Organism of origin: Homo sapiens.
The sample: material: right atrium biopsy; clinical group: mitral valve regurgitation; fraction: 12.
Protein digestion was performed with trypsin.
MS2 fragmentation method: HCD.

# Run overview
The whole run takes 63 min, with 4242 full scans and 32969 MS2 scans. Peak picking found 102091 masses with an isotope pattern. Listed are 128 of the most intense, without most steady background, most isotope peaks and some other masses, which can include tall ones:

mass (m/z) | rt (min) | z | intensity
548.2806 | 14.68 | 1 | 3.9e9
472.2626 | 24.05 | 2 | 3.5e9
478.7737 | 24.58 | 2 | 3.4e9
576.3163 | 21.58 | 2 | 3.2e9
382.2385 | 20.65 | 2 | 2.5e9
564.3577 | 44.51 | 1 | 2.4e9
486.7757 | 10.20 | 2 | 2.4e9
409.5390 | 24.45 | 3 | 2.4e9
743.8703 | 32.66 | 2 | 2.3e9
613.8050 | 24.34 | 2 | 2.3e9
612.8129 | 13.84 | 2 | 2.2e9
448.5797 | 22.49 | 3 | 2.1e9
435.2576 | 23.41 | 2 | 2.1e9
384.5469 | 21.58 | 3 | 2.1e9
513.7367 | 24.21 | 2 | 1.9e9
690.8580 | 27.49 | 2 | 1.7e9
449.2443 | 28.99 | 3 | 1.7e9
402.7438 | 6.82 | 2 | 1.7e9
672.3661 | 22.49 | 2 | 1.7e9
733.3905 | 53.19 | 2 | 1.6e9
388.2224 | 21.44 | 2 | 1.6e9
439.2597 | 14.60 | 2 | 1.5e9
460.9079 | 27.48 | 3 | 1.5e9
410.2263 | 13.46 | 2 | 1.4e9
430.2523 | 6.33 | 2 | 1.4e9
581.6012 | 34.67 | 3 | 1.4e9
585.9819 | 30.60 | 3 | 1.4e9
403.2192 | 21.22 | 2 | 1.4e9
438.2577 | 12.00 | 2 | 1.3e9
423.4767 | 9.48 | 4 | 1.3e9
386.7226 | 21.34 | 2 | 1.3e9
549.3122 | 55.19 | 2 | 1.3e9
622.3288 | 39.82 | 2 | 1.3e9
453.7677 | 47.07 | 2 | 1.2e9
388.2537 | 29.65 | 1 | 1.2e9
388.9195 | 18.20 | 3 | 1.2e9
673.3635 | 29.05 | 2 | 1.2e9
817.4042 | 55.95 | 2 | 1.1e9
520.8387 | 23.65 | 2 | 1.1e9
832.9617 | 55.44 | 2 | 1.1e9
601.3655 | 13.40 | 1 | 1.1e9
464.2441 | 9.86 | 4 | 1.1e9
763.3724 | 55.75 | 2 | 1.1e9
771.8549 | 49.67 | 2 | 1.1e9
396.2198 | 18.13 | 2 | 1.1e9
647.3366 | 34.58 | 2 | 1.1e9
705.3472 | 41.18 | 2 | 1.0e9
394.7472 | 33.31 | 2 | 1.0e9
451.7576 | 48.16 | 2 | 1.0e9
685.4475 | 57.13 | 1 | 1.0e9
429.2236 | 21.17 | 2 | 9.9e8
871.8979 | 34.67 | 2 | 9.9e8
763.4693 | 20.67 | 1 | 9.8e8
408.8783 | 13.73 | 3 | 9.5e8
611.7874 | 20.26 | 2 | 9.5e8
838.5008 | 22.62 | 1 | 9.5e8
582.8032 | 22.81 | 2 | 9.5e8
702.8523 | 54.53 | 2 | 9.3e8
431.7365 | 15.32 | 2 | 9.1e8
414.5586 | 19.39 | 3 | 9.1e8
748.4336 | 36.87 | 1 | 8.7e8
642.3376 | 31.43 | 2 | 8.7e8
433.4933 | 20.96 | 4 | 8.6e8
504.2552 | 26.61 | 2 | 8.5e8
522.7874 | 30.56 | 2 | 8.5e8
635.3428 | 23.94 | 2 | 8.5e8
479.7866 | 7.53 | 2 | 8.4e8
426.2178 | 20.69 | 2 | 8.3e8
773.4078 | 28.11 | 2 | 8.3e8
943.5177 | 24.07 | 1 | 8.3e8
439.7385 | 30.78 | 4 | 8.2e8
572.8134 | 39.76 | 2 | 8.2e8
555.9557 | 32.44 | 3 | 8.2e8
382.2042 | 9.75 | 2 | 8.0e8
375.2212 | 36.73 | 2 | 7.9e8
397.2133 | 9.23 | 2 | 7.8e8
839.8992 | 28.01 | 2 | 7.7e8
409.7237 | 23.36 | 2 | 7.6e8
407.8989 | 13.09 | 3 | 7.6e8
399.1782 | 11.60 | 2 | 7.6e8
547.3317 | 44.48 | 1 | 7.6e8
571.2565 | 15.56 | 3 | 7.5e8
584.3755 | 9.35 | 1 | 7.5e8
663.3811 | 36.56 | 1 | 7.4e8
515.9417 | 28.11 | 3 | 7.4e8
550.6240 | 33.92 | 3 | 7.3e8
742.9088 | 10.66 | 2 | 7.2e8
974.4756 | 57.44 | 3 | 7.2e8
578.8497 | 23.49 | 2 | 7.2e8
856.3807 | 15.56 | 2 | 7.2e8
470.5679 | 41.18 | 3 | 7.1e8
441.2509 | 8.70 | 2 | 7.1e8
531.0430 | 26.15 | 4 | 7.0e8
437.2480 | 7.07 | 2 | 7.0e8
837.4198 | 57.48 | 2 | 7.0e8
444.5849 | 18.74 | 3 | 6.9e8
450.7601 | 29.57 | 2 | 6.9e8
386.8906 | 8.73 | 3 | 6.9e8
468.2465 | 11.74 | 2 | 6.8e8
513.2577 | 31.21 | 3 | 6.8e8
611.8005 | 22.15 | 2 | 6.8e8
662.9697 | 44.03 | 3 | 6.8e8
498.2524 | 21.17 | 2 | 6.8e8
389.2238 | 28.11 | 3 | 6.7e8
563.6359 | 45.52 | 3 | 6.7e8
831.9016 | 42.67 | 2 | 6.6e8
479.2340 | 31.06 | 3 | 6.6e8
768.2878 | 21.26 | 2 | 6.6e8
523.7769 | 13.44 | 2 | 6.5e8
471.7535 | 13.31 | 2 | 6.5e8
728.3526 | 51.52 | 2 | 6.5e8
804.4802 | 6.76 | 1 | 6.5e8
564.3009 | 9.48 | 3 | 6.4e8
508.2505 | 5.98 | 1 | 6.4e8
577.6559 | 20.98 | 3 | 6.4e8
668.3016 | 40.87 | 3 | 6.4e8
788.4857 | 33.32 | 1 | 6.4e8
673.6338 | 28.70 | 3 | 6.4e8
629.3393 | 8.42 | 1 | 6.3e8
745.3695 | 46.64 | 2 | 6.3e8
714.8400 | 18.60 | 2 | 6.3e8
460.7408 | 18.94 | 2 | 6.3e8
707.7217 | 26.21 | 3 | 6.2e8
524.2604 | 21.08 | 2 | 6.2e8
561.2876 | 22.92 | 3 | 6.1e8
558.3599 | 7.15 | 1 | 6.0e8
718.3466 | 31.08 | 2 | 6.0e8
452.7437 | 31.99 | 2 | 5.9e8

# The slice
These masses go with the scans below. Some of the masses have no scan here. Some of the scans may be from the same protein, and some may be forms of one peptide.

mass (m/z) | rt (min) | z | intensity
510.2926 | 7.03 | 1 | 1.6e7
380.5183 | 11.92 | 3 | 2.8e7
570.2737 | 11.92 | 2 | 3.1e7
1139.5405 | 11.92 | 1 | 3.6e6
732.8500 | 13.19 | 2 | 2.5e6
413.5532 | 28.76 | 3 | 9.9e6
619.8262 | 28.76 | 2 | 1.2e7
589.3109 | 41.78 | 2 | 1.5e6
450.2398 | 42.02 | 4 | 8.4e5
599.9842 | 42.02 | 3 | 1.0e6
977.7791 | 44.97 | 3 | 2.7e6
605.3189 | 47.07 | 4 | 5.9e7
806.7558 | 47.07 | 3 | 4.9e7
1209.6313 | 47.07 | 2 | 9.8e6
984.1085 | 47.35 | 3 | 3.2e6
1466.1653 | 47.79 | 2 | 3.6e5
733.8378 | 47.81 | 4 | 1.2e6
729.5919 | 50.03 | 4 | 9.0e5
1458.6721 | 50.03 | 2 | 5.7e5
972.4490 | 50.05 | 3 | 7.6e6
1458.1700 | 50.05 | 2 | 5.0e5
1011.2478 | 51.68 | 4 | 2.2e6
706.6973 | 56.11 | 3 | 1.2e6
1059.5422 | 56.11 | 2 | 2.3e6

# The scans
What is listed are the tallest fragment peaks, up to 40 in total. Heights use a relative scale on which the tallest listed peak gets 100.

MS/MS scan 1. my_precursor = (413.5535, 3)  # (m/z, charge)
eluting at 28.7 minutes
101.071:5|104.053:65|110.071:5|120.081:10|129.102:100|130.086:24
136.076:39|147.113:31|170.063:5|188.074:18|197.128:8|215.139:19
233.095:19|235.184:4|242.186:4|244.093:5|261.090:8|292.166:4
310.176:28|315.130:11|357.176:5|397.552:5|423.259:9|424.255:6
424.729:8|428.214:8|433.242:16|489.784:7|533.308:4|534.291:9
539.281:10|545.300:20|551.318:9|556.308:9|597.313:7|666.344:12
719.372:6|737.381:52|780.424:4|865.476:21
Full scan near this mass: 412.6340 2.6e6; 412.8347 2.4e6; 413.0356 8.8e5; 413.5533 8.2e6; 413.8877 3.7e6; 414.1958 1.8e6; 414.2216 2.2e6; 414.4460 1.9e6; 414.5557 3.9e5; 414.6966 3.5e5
Marked peaks: 101.071 immonium Q, 104.053 immonium M, 129.102 y1-H2O, 130.086 y1-NH3, 136.076 immonium Y, 147.113 y1, 233.095 a2, 242.186 int(LK), 244.093 int(DQ), 261.090 b2, 292.166 y2-H2O, 310.176 y2, 315.130 int(ADQ), 357.176 int(DQL), 423.259 y3, 424.729 y7-NH3++, 428.214 int(ADQL), 433.242 y7++, 489.784 y8++, 533.308 y4-H2O, 534.291 y4-NH3, 545.300 y9-H2O++, 551.318 y4, 666.344 y5, 719.372 y6-H2O, 737.381 y6, 865.476 y7
Candidate: MELKADQLYK
P(correct): 0.99

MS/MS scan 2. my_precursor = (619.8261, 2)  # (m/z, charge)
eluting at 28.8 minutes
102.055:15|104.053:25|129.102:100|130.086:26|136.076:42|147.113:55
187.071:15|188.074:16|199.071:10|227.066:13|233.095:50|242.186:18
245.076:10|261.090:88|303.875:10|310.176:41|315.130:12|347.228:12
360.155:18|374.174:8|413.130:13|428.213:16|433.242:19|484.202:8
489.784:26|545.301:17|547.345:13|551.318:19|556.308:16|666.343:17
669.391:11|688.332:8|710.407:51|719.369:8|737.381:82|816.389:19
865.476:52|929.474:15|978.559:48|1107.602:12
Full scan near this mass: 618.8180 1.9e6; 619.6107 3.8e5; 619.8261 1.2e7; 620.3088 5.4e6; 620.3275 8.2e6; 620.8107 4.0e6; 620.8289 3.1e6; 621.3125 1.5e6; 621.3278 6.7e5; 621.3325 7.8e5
Same neutral mass as scan 1, at another charge and at about the same time. Shared peaks include scan 1's y1, y2, y4, y5, y6, y7, y7++ and y8++.
Marked peaks: 102.055 immonium E, 104.053 immonium M, 129.102 y1-H2O, 130.086 y1-NH3, 136.076 immonium Y, 147.113 y1, 187.071 int(AD), 233.095 a2, 242.186 int(LK), 261.090 b2, 310.176 y2, 315.130 int(ADQ), 374.174 b3, 428.213 int(ADQL), 433.242 y7++, 489.784 y8++, 545.301 y9-H2O++, 551.318 y4, 666.343 y5, 688.332 b6, 719.369 y6-H2O, 737.381 y6, 816.389 b7, 865.476 y7, 929.474 b8, 978.559 y8, 1107.602 y9
Candidate: MELKADQLYK
P(correct): 0.99

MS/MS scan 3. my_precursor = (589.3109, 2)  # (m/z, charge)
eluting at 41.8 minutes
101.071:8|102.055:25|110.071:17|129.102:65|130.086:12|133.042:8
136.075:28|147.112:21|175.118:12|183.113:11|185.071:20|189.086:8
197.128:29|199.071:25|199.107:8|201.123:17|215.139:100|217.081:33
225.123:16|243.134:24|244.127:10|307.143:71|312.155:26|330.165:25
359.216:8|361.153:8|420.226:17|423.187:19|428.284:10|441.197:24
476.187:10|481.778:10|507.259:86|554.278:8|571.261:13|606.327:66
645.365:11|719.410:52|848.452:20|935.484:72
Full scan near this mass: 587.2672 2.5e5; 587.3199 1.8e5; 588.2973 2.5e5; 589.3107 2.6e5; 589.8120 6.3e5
Marked peaks: 102.055 a1, 129.102 y1-H2O, 130.086 y1-NH3, 133.042 immonium C(cam), 147.112 y1, 183.113 int(LS-H2O), 189.086 int(SE-CO), 199.071 int(SE-H2O), 201.123 int(LS), 215.139 a2, 217.081 int(SE), 225.123 b2-H2O, 243.134 b2, 307.143 y2, 312.155 b3-H2O, 330.165 b3, 361.153 int(SIC(+57.02)), 420.226 y3, 441.197 b4-H2O, 507.259 y4, 554.278 b5-H2O, 606.327 y5, 719.410 y6, 848.452 y7, 935.484 y8
Candidate: ELSELVSIC(+57.02)K
P(correct): 0.99

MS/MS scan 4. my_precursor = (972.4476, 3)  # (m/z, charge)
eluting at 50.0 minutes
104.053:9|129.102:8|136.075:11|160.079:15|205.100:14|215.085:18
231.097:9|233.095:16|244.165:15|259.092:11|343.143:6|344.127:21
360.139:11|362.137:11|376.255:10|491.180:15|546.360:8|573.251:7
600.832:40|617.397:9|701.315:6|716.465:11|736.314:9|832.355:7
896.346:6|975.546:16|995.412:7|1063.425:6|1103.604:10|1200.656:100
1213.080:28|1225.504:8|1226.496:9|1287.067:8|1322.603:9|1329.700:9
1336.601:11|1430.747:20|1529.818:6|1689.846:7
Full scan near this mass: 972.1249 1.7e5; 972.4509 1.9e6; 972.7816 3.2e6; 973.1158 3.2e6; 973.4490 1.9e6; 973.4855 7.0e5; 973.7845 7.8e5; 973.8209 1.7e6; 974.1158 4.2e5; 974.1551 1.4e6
Marked peaks: 104.053 immonium M, 129.102 y1-H2O, 136.075 immonium Y, 205.100 a2, 215.085 b2-H2O, 231.097 int(TE), 233.095 b2, 259.092 int(EE), 344.127 b3-H2O, 360.139 int(TEE), 362.137 b3, 376.255 y3, 491.180 b4, 546.360 y5, 573.251 int(PLMC(+57.02)A), 600.832 y13++, 617.397 y6, 701.315 b6, 716.465 y7, 736.314 int(PLMC(+57.02)AY), 832.355 b7, 975.546 y10, 1063.425 b9, 1103.604 y12, 1200.656 y13, 1213.080 y23++, 1226.496 b10, 1329.700 y14, 1430.747 y15, 1529.818 y16, 1689.846 y17
Candidate: MTEEPLMC(+57.02)AYC(+57.02)VTEPGAGSDVAGIKTK
P(correct): 0.99

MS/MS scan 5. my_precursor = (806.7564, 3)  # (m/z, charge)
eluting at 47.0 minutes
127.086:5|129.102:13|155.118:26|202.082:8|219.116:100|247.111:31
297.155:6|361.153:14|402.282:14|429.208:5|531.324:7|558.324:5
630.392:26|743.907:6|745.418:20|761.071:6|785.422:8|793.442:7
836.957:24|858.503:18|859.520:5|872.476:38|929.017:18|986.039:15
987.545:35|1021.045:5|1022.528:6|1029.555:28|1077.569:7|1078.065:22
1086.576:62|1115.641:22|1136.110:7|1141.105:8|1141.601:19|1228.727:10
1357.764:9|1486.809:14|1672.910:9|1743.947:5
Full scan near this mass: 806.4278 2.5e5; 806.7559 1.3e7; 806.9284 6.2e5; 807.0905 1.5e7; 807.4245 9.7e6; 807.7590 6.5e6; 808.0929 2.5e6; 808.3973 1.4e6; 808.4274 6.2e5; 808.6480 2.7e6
Marked peaks: 129.102 y1-H2O, 202.082 int(NS), 219.116 a2, 247.111 b2, 297.155 b3-CH4SO, 361.153 b3, 402.282 y3, 429.208 int(NSNL), 531.324 y4, 558.324 y9++, 630.392 y5, 743.907 y12++, 745.418 y6, 785.422 precursor-CH4SO+++, 793.442 y13++, 836.957 y14++, 858.503 y7, 872.476 y15++, 929.017 y16++, 986.039 y17++, 987.545 y8, 1021.045 y18-NH3++, 1029.555 y18++, 1077.569 y19-H2O++, 1078.065 y19-NH3++, 1086.576 y19++, 1115.641 y9, 1136.110 y20++, 1228.727 y10, 1357.764 y11, 1486.809 y12, 1672.910 y14, 1743.947 y15
Candidate: M(+15.99)VNSNLASVEELKEIDVEVRK
P(correct): 0.99

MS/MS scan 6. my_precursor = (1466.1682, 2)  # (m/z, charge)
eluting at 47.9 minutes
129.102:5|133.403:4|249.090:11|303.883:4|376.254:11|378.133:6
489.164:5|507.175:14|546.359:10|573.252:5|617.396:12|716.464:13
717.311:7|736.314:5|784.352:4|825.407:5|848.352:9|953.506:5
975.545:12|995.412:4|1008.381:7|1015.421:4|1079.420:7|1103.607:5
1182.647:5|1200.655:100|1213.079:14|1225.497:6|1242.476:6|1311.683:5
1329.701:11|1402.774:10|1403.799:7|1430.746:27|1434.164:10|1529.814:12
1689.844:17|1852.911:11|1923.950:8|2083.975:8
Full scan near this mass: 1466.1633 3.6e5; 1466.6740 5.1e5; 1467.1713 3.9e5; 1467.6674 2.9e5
Compared with scan 4, this peptide measures about 16.00 Da heavier. Shared peaks include that scan's y10, y12, y13, y14, y15, y16, y17 and y23++. Moved by the same mass: that scan's b2 to 249.090, b3 to 378.133, b4 to 507.175, b6 to 717.311, b7 to 848.352.
Marked peaks: 129.102 y1-H2O, 249.090 b2, 376.254 y3, 378.133 b3, 489.164 b4-H2O, 507.175 b4, 546.359 y5, 573.252 int(PLMC(+57.02)A), 617.396 y6, 716.464 y7, 717.311 b6, 736.314 int(PLMC(+57.02)AY), 784.352 b7-CH4SO, 848.352 b7, 975.545 y10, 1008.381 b8, 1015.421 b9-CH4SO, 1079.420 b9, 1103.607 y12, 1182.647 y13-H2O, 1200.655 y13, 1213.079 y23++, 1242.476 b10, 1311.683 y14-H2O, 1329.701 y14, 1430.746 y15, 1434.164 precursor-CH4SO++, 1529.814 y16, 1689.844 y17, 1852.911 y18, 1923.950 y19, 2083.975 y20
Candidate: M(+15.99)TEEPLMC(+57.02)AYC(+57.02)VTEPGAGSDVAGIKTK
P(correct): 0.99

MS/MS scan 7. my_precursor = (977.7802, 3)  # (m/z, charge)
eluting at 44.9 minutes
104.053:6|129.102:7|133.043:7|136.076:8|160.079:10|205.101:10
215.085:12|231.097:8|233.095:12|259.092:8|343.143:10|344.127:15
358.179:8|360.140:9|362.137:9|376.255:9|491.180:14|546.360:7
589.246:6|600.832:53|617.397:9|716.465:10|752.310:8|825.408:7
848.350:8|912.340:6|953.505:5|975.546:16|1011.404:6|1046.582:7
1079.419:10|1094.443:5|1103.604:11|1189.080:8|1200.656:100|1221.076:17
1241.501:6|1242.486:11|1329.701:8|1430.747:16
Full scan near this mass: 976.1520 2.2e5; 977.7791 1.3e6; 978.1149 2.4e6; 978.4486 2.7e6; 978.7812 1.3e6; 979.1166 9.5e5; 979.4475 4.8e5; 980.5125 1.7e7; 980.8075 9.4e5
The same neutral mass as scan 6, at another charge, but 3 min earlier. A modification may sit on another residue here, which would move the fragments between the two sites. Shared peaks include that scan's y5, y6, y7, y10, y12, y13, y14 and y15.
Marked peaks: 104.053 immonium M, 129.102 y1-H2O, 133.043 immonium C(cam), 136.076 immonium Y, 205.101 a2, 215.085 b2-H2O, 231.097 int(TE), 233.095 b2, 259.092 int(EE), 344.127 b3-H2O, 358.179 int(PLM(+15.99)), 360.140 int(TEE), 362.137 b3, 376.255 y3, 491.180 b4, 546.360 y5, 589.246 int(PLM(+15.99)C(+57.02)A), 600.832 y13++, 617.397 y6, 716.465 y7, 752.310 int(PLM(+15.99)C(+57.02)AY), 848.350 b7, 975.546 y10, 1046.582 y11, 1079.419 b9, 1103.604 y12, 1189.080 y23-CH4SO++, 1200.656 y13, 1221.076 y23++, 1242.486 b10, 1329.701 y14, 1430.747 y15
Candidate: MTEEPLM(+15.99)C(+57.02)AYC(+57.02)VTEPGAGSDVAGIKTK
P(correct): 0.99

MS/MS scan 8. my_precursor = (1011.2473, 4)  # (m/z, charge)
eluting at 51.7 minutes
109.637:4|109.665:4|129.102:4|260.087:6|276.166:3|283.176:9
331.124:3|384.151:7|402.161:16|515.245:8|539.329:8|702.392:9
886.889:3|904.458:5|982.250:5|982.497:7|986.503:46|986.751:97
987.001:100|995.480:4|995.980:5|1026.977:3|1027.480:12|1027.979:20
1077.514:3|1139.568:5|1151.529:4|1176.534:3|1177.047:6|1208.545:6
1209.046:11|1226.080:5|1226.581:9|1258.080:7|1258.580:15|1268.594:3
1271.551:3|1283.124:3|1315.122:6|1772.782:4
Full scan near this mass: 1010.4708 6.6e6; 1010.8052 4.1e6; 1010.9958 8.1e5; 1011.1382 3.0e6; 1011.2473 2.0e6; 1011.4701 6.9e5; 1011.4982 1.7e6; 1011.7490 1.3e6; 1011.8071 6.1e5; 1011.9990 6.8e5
Marked peaks: 539.329 y5, 702.392 y6, 904.458 y8, 1026.977 y18++, 1027.480 y18++ isotope, 1027.979 y18++ 2nd isotope
Candidate: LEDGPKFLKSGDAAIVDMVPGKPM(+15.99)C(+57.02)VESFSDYPPLGR via the M+3 peak
P(correct): 0.40
Alternative assignments: LEDGPKFLKSGDAAIVDMVP(+15.99)GKPMC(+57.02)VESFSDYPPLGR via the M+3 peak (0.15); LEDGPKFLKSGDAAIVDM(+15.99)VPGKPMC(+57.02)VESFSDYPPLGR via the M+3 peak (0.05)
The doubt is over which residue is modified.

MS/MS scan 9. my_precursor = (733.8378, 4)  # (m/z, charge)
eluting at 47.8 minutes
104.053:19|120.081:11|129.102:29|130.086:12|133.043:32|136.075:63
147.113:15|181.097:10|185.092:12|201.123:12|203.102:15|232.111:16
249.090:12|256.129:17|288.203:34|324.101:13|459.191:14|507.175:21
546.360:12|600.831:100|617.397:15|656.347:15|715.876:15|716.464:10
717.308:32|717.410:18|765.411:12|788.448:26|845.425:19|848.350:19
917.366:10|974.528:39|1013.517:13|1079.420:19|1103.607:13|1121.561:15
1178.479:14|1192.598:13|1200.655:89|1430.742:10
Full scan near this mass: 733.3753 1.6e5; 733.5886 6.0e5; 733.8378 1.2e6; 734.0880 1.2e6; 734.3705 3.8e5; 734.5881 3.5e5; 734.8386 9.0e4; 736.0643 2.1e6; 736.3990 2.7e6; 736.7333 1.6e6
Marked peaks: 104.053 immonium M, 129.102 y1-H2O, 130.086 y1-NH3, 133.043 immonium C(cam), 136.075 immonium Y, 147.113 y1, 185.092 b2-CH4SO, 201.123 int(VT), 249.090 b2, 324.101 int(YC(+57.02)), 507.175 b4, 546.360 y5, 600.831 y13++, 617.397 y6, 656.347 y14-H2O++, 715.876 y15++, 716.464 y7, 717.308 b6, 765.411 y16++, 845.425 y17++, 848.350 b7, 1079.420 b9, 1103.607 y12, 1178.479 b10-CH4SO, 1200.655 y13, 1430.742 y15
Candidate: M(+15.99)TEEPLMC(+57.02)AYC(+57.02)VTEPGAGSDVAGIKTK via the M+1 peak
P(correct): 0.99

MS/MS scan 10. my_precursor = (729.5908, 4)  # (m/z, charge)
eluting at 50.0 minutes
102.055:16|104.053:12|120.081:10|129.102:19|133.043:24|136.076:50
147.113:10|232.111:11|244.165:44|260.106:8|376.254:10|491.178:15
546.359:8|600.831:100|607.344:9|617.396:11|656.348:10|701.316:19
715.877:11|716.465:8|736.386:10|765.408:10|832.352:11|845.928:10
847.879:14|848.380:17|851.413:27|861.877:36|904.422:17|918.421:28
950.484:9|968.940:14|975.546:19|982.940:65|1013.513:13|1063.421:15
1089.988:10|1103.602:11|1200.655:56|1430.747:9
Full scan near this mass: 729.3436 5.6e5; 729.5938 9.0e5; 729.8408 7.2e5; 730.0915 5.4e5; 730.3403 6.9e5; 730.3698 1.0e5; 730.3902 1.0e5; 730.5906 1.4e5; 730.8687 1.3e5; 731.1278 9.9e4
Same neutral mass as scan 4, at another charge and at about the same time. Recurring here: scan 4's y5, y6, y7, y10, y12, y13, y13++ and y15.
Marked peaks: 102.055 immonium E, 104.053 immonium M, 129.102 y1-H2O, 133.043 immonium C(cam), 136.076 immonium Y, 147.113 y1, 232.111 int(C(+57.02)V-CO), 260.106 int(C(+57.02)V), 376.254 y3, 491.178 b4, 546.359 y5, 600.831 y13++, 617.396 y6, 656.348 y14-H2O++, 701.316 b6, 715.877 y15++, 716.465 y7, 765.408 y16++, 832.352 b7, 975.546 y10, 1063.421 b9, 1103.602 y12, 1200.655 y13, 1430.747 y15
Candidate: MTEEPLMC(+57.02)AYC(+57.02)VTEPGAGSDVAGIKTK
P(correct): 0.99

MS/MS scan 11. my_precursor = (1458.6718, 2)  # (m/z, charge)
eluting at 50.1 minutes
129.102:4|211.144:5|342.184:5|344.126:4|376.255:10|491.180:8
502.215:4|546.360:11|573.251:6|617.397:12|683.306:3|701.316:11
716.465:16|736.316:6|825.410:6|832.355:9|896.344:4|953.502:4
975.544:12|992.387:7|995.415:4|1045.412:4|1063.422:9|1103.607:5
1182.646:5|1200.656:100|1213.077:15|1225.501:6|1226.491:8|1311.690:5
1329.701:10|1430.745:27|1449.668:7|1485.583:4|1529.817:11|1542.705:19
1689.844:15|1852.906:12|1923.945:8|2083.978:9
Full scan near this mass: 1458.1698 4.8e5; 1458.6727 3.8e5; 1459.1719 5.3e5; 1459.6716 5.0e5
Marked peaks: 129.102 y1-H2O, 211.144 int(PL), 342.184 int(PLM), 344.126 b3-H2O, 376.255 y3, 491.180 b4, 502.215 int(PLMC(+57.02)), 546.360 y5, 573.251 int(PLMC(+57.02)A), 617.397 y6, 683.306 b6-H2O, 701.316 b6, 716.465 y7, 736.316 int(PLMC(+57.02)AY), 832.355 b7, 975.544 y10, 992.387 b8, 1045.412 b9-H2O, 1063.422 b9, 1103.607 y12, 1182.646 y13-H2O, 1200.656 y13, 1213.077 y23++, 1226.491 b10, 1311.690 y14-H2O, 1329.701 y14, 1430.745 y15, 1485.583 b12, 1529.817 y16, 1689.844 y17, 1852.906 y18, 1923.945 y19, 2083.978 y20
Candidate: MTEEPLMC(+57.02)AYC(+57.02)VTEPGAGSDVAGIKTK via the M+1 peak
P(correct): 0.99

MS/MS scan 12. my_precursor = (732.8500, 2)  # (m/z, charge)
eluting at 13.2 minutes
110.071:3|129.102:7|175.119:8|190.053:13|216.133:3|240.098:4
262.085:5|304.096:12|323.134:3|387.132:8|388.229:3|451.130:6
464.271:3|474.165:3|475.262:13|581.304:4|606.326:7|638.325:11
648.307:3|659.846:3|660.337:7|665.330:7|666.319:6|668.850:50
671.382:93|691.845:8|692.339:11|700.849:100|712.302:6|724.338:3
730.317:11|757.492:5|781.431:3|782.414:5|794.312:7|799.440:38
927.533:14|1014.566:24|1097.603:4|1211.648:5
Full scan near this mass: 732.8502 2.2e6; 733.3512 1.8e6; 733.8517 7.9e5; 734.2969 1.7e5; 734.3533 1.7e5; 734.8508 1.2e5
Marked peaks: 175.119 y1, 190.053 b1, 216.133 int(SK), 240.098 b2-CH4SO, 262.085 int(NM(+15.99)), 304.096 b2, 387.132 b3-CH4SO, 388.229 y3, 451.130 b3, 464.271 y8++, 474.165 b4-CH4SO, 475.262 y4, 581.304 y10++, 606.326 y11-CH4SO++, 638.325 y11++, 671.382 y6, 700.849 precursor-CH4SO++, 724.338 precursor-NH3++, 730.317 b6-CH4SO, 781.431 y7-H2O, 782.414 y7-NH3, 794.312 b6, 799.440 y7, 927.533 y8, 1014.566 y9, 1097.603 y10-CH4SO, 1211.648 y11-CH4SO
Candidate: (+42.01)-M(+15.99)NM(+15.99)SKQPVSNVR
P(correct): 0.99

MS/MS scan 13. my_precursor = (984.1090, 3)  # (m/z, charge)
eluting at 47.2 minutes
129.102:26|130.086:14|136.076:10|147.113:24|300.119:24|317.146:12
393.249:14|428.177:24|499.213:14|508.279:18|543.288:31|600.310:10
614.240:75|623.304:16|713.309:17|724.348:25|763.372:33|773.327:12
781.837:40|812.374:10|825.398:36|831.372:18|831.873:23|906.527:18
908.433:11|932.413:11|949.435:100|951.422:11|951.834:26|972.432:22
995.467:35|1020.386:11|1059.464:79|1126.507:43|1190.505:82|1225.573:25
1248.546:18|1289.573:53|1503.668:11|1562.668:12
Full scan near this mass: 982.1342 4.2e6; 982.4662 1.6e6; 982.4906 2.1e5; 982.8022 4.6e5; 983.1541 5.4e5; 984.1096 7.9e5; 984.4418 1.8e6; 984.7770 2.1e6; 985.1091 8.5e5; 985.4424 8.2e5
Marked peaks: 129.102 y1-H2O, 130.086 y1-NH3, 136.076 immonium Y, 147.113 y1, 300.119 int(PSD), 393.249 y3, 428.177 int(PSDQ), 499.213 int(PSDQA), 508.279 y4, 543.288 b6, 600.310 b7, 614.240 int(PSDQAD), 623.304 y5, 724.348 y6, 763.372 b8, 773.327 b16-NH3++, 781.837 b16++, 825.398 y7, 831.372 b17++, 831.873 b17++ isotope, 908.433 y8-CH4SO, 932.413 b10-NH3, 949.435 b10, 972.432 y8, 995.467 y9-CH4SO, 1059.464 y9, 1126.507 y10-CH4SO, 1190.505 y10, 1225.573 y11-CH4SO, 1248.546 b13, 1289.573 y11, 1503.668 y13, 1562.668 b16
Candidate: SKGGNVGYGEPSDQADVVMSM(+15.99)TTDDFVK
P(correct): 0.99

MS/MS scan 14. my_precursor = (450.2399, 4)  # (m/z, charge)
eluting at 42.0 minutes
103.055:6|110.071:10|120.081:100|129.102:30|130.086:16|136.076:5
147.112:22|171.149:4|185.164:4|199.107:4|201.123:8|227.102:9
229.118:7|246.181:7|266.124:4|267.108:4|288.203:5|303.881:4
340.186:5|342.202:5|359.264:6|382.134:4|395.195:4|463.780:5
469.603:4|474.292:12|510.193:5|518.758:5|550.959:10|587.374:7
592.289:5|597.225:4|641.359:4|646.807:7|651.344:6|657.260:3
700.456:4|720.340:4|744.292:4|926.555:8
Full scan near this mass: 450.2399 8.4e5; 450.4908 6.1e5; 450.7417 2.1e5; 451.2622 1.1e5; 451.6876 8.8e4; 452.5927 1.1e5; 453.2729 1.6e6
Marked peaks: 110.071 immonium H, 120.081 immonium F, 129.102 y1-H2O, 130.086 y1-NH3, 147.112 y1, 199.107 int(PE-CO), 201.123 int(LN(+0.98)-CO), 227.102 int(PE), 229.118 int(LN(+0.98)), 246.181 y2, 266.124 int(HQ), 267.108 int(EH), 340.186 int(PEI), 342.202 int(ILN(+0.98)), 359.264 y3, 382.134 int(DEH), 463.780 y8++, 469.603 y12+++, 474.292 y4, 510.193 int(DEHQ), 550.959 y14+++, 587.374 y5, 657.260 b5, 700.456 y6, 720.340 b12++, 744.292 b6, 926.555 y8
Candidate: FDEHQSKPEILN(+0.98)LVK
P(correct): 0.99

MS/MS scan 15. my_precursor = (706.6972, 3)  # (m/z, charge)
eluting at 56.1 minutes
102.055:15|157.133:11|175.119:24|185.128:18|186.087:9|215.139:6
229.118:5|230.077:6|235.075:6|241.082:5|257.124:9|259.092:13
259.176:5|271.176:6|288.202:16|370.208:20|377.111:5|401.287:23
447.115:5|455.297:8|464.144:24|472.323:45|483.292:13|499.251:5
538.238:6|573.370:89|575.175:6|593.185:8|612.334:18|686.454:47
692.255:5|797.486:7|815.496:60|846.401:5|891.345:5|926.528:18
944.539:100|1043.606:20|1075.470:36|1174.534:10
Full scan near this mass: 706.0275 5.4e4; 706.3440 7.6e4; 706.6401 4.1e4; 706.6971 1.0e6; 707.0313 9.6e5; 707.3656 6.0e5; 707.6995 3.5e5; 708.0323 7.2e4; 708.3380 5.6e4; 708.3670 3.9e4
Marked peaks: 102.055 immonium E, 157.133 a2, 175.119 y1, 185.128 b2, 186.087 int(GQ), 215.139 int(LT), 229.118 int(VE), 230.077 int(ND), 235.075 int(SM(+15.99)), 241.082 int(EE-H2O), 257.124 int(AGQ), 259.092 int(EE), 271.176 y2-NH3, 288.202 y2, 370.208 b4, 377.111 int(M(+15.99)ND), 401.287 y3, 455.297 y4-NH3, 464.144 int(SM(+15.99)ND), 472.323 y4, 483.292 b5, 573.370 y5, 612.334 b6, 686.454 y6, 797.486 y7-H2O, 815.496 y7, 846.401 b8, 926.528 y8-H2O, 944.539 y8, 1043.606 y9, 1075.470 b10, 1174.534 b11
Candidate: LAGQLESM(+15.99)NDVEELTALLR
P(correct): 0.99

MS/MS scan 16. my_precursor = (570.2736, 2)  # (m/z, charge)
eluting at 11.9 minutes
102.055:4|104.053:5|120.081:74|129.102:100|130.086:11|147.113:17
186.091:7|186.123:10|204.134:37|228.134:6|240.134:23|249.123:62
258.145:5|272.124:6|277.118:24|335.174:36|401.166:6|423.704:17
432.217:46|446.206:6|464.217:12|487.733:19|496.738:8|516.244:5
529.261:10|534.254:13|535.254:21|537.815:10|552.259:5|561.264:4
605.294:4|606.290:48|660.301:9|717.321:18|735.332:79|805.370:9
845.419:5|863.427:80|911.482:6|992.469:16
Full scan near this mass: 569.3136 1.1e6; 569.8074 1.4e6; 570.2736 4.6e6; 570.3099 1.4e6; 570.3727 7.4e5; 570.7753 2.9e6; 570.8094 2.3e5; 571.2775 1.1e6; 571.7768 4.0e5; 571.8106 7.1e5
Marked peaks: 102.055 immonium E, 104.053 immonium M, 120.081 immonium F, 129.102 y1-H2O, 130.086 y1-NH3, 147.113 y1, 186.123 y2-H2O, 204.134 y2, 240.134 int(EK-H2O), 249.123 a2, 258.145 int(EK), 272.124 int(EAA), 277.118 b2, 335.174 y3, 401.166 int(EAAE), 423.704 y8-NH3++, 432.217 y8++, 446.206 y4-H2O, 464.217 y4, 487.733 y9-H2O++, 496.738 y9++, 516.244 b4-H2O, 534.254 b4, 535.254 y5, 561.264 precursor-H2O++, 605.294 b5, 606.290 y6, 717.321 y7-H2O, 735.332 y7, 805.370 b7, 845.419 y8-H2O, 863.427 y8, 992.469 y9
Candidate: FEKEAAEMGK
P(correct): 0.99

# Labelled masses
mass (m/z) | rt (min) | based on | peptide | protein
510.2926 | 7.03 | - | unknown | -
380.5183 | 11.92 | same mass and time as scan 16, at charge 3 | FEKEAAEMGK | EEF1A1 (or a close relative)
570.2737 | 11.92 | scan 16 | FEKEAAEMGK | EEF1A1 (or a close relative)
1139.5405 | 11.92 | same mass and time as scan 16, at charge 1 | FEKEAAEMGK | EEF1A1 (or a close relative)
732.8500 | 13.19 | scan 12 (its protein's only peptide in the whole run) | (+42.01)-M(+15.99)NM(+15.99)SKQPVSNVR | SMPX (rests on one peptide)
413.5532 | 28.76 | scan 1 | MELKADQLYK | PDHA1 (or a close relative)
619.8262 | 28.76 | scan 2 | MELKADQLYK | PDHA1 (or a close relative)
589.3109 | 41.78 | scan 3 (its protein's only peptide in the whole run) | ELSELVSIC(+57.02)K | PLCL2 (rests on one peptide)
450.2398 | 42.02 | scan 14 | FDEHQSKPEILN(+0.98)LVK | COL6A3
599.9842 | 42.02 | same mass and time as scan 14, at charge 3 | FDEHQSKPEILN(+0.98)LVK | COL6A3
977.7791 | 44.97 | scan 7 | MTEEPLM(+15.99)C(+57.02)AYC(+57.02)VTEPGAGSDVAGIKTK | ACADM
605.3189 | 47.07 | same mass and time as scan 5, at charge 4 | M(+15.99)VNSNLASVEELKEIDVEVRK | PDHA1
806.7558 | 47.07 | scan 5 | M(+15.99)VNSNLASVEELKEIDVEVRK | PDHA1
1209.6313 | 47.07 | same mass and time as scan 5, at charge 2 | M(+15.99)VNSNLASVEELKEIDVEVRK | PDHA1
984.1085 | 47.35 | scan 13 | SKGGNVGYGEPSDQADVVMSM(+15.99)TTDDFVK | HSDL2
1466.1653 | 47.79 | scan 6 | M(+15.99)TEEPLMC(+57.02)AYC(+57.02)VTEPGAGSDVAGIKTK | ACADM
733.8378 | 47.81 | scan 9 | M(+15.99)TEEPLMC(+57.02)AYC(+57.02)VTEPGAGSDVAGIKTK via the M+1 peak | ACADM
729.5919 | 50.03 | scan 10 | MTEEPLMC(+57.02)AYC(+57.02)VTEPGAGSDVAGIKTK | ACADM
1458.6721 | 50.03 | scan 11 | MTEEPLMC(+57.02)AYC(+57.02)VTEPGAGSDVAGIKTK via the M+1 peak | ACADM
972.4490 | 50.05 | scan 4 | MTEEPLMC(+57.02)AYC(+57.02)VTEPGAGSDVAGIKTK | ACADM
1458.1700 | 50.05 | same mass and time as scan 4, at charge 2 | MTEEPLMC(+57.02)AYC(+57.02)VTEPGAGSDVAGIKTK | ACADM
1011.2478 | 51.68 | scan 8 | LEDGPKFLKSGDAAIVDMVPGKPM(+15.99)C(+57.02)VESFSDYPPLGR via the M+3 peak (only a guess) | EEF1A1 (or a close relative), if the peptide is right
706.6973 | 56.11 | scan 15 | LAGQLESM(+15.99)NDVEELTALLR | SMTN
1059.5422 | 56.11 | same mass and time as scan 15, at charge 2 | LAGQLESM(+15.99)NDVEELTALLR | SMTN

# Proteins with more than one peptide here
- Scans 1, 2 and 5: 2 peptides of Pyruvate dehydrogenase E1 component subunit alpha, somatic form, mitochondrial (PDHA1, P08559). These scans cover residues 74-83 and 324-344 of its 390 residues. 1 of the peptides could also come from a close relative.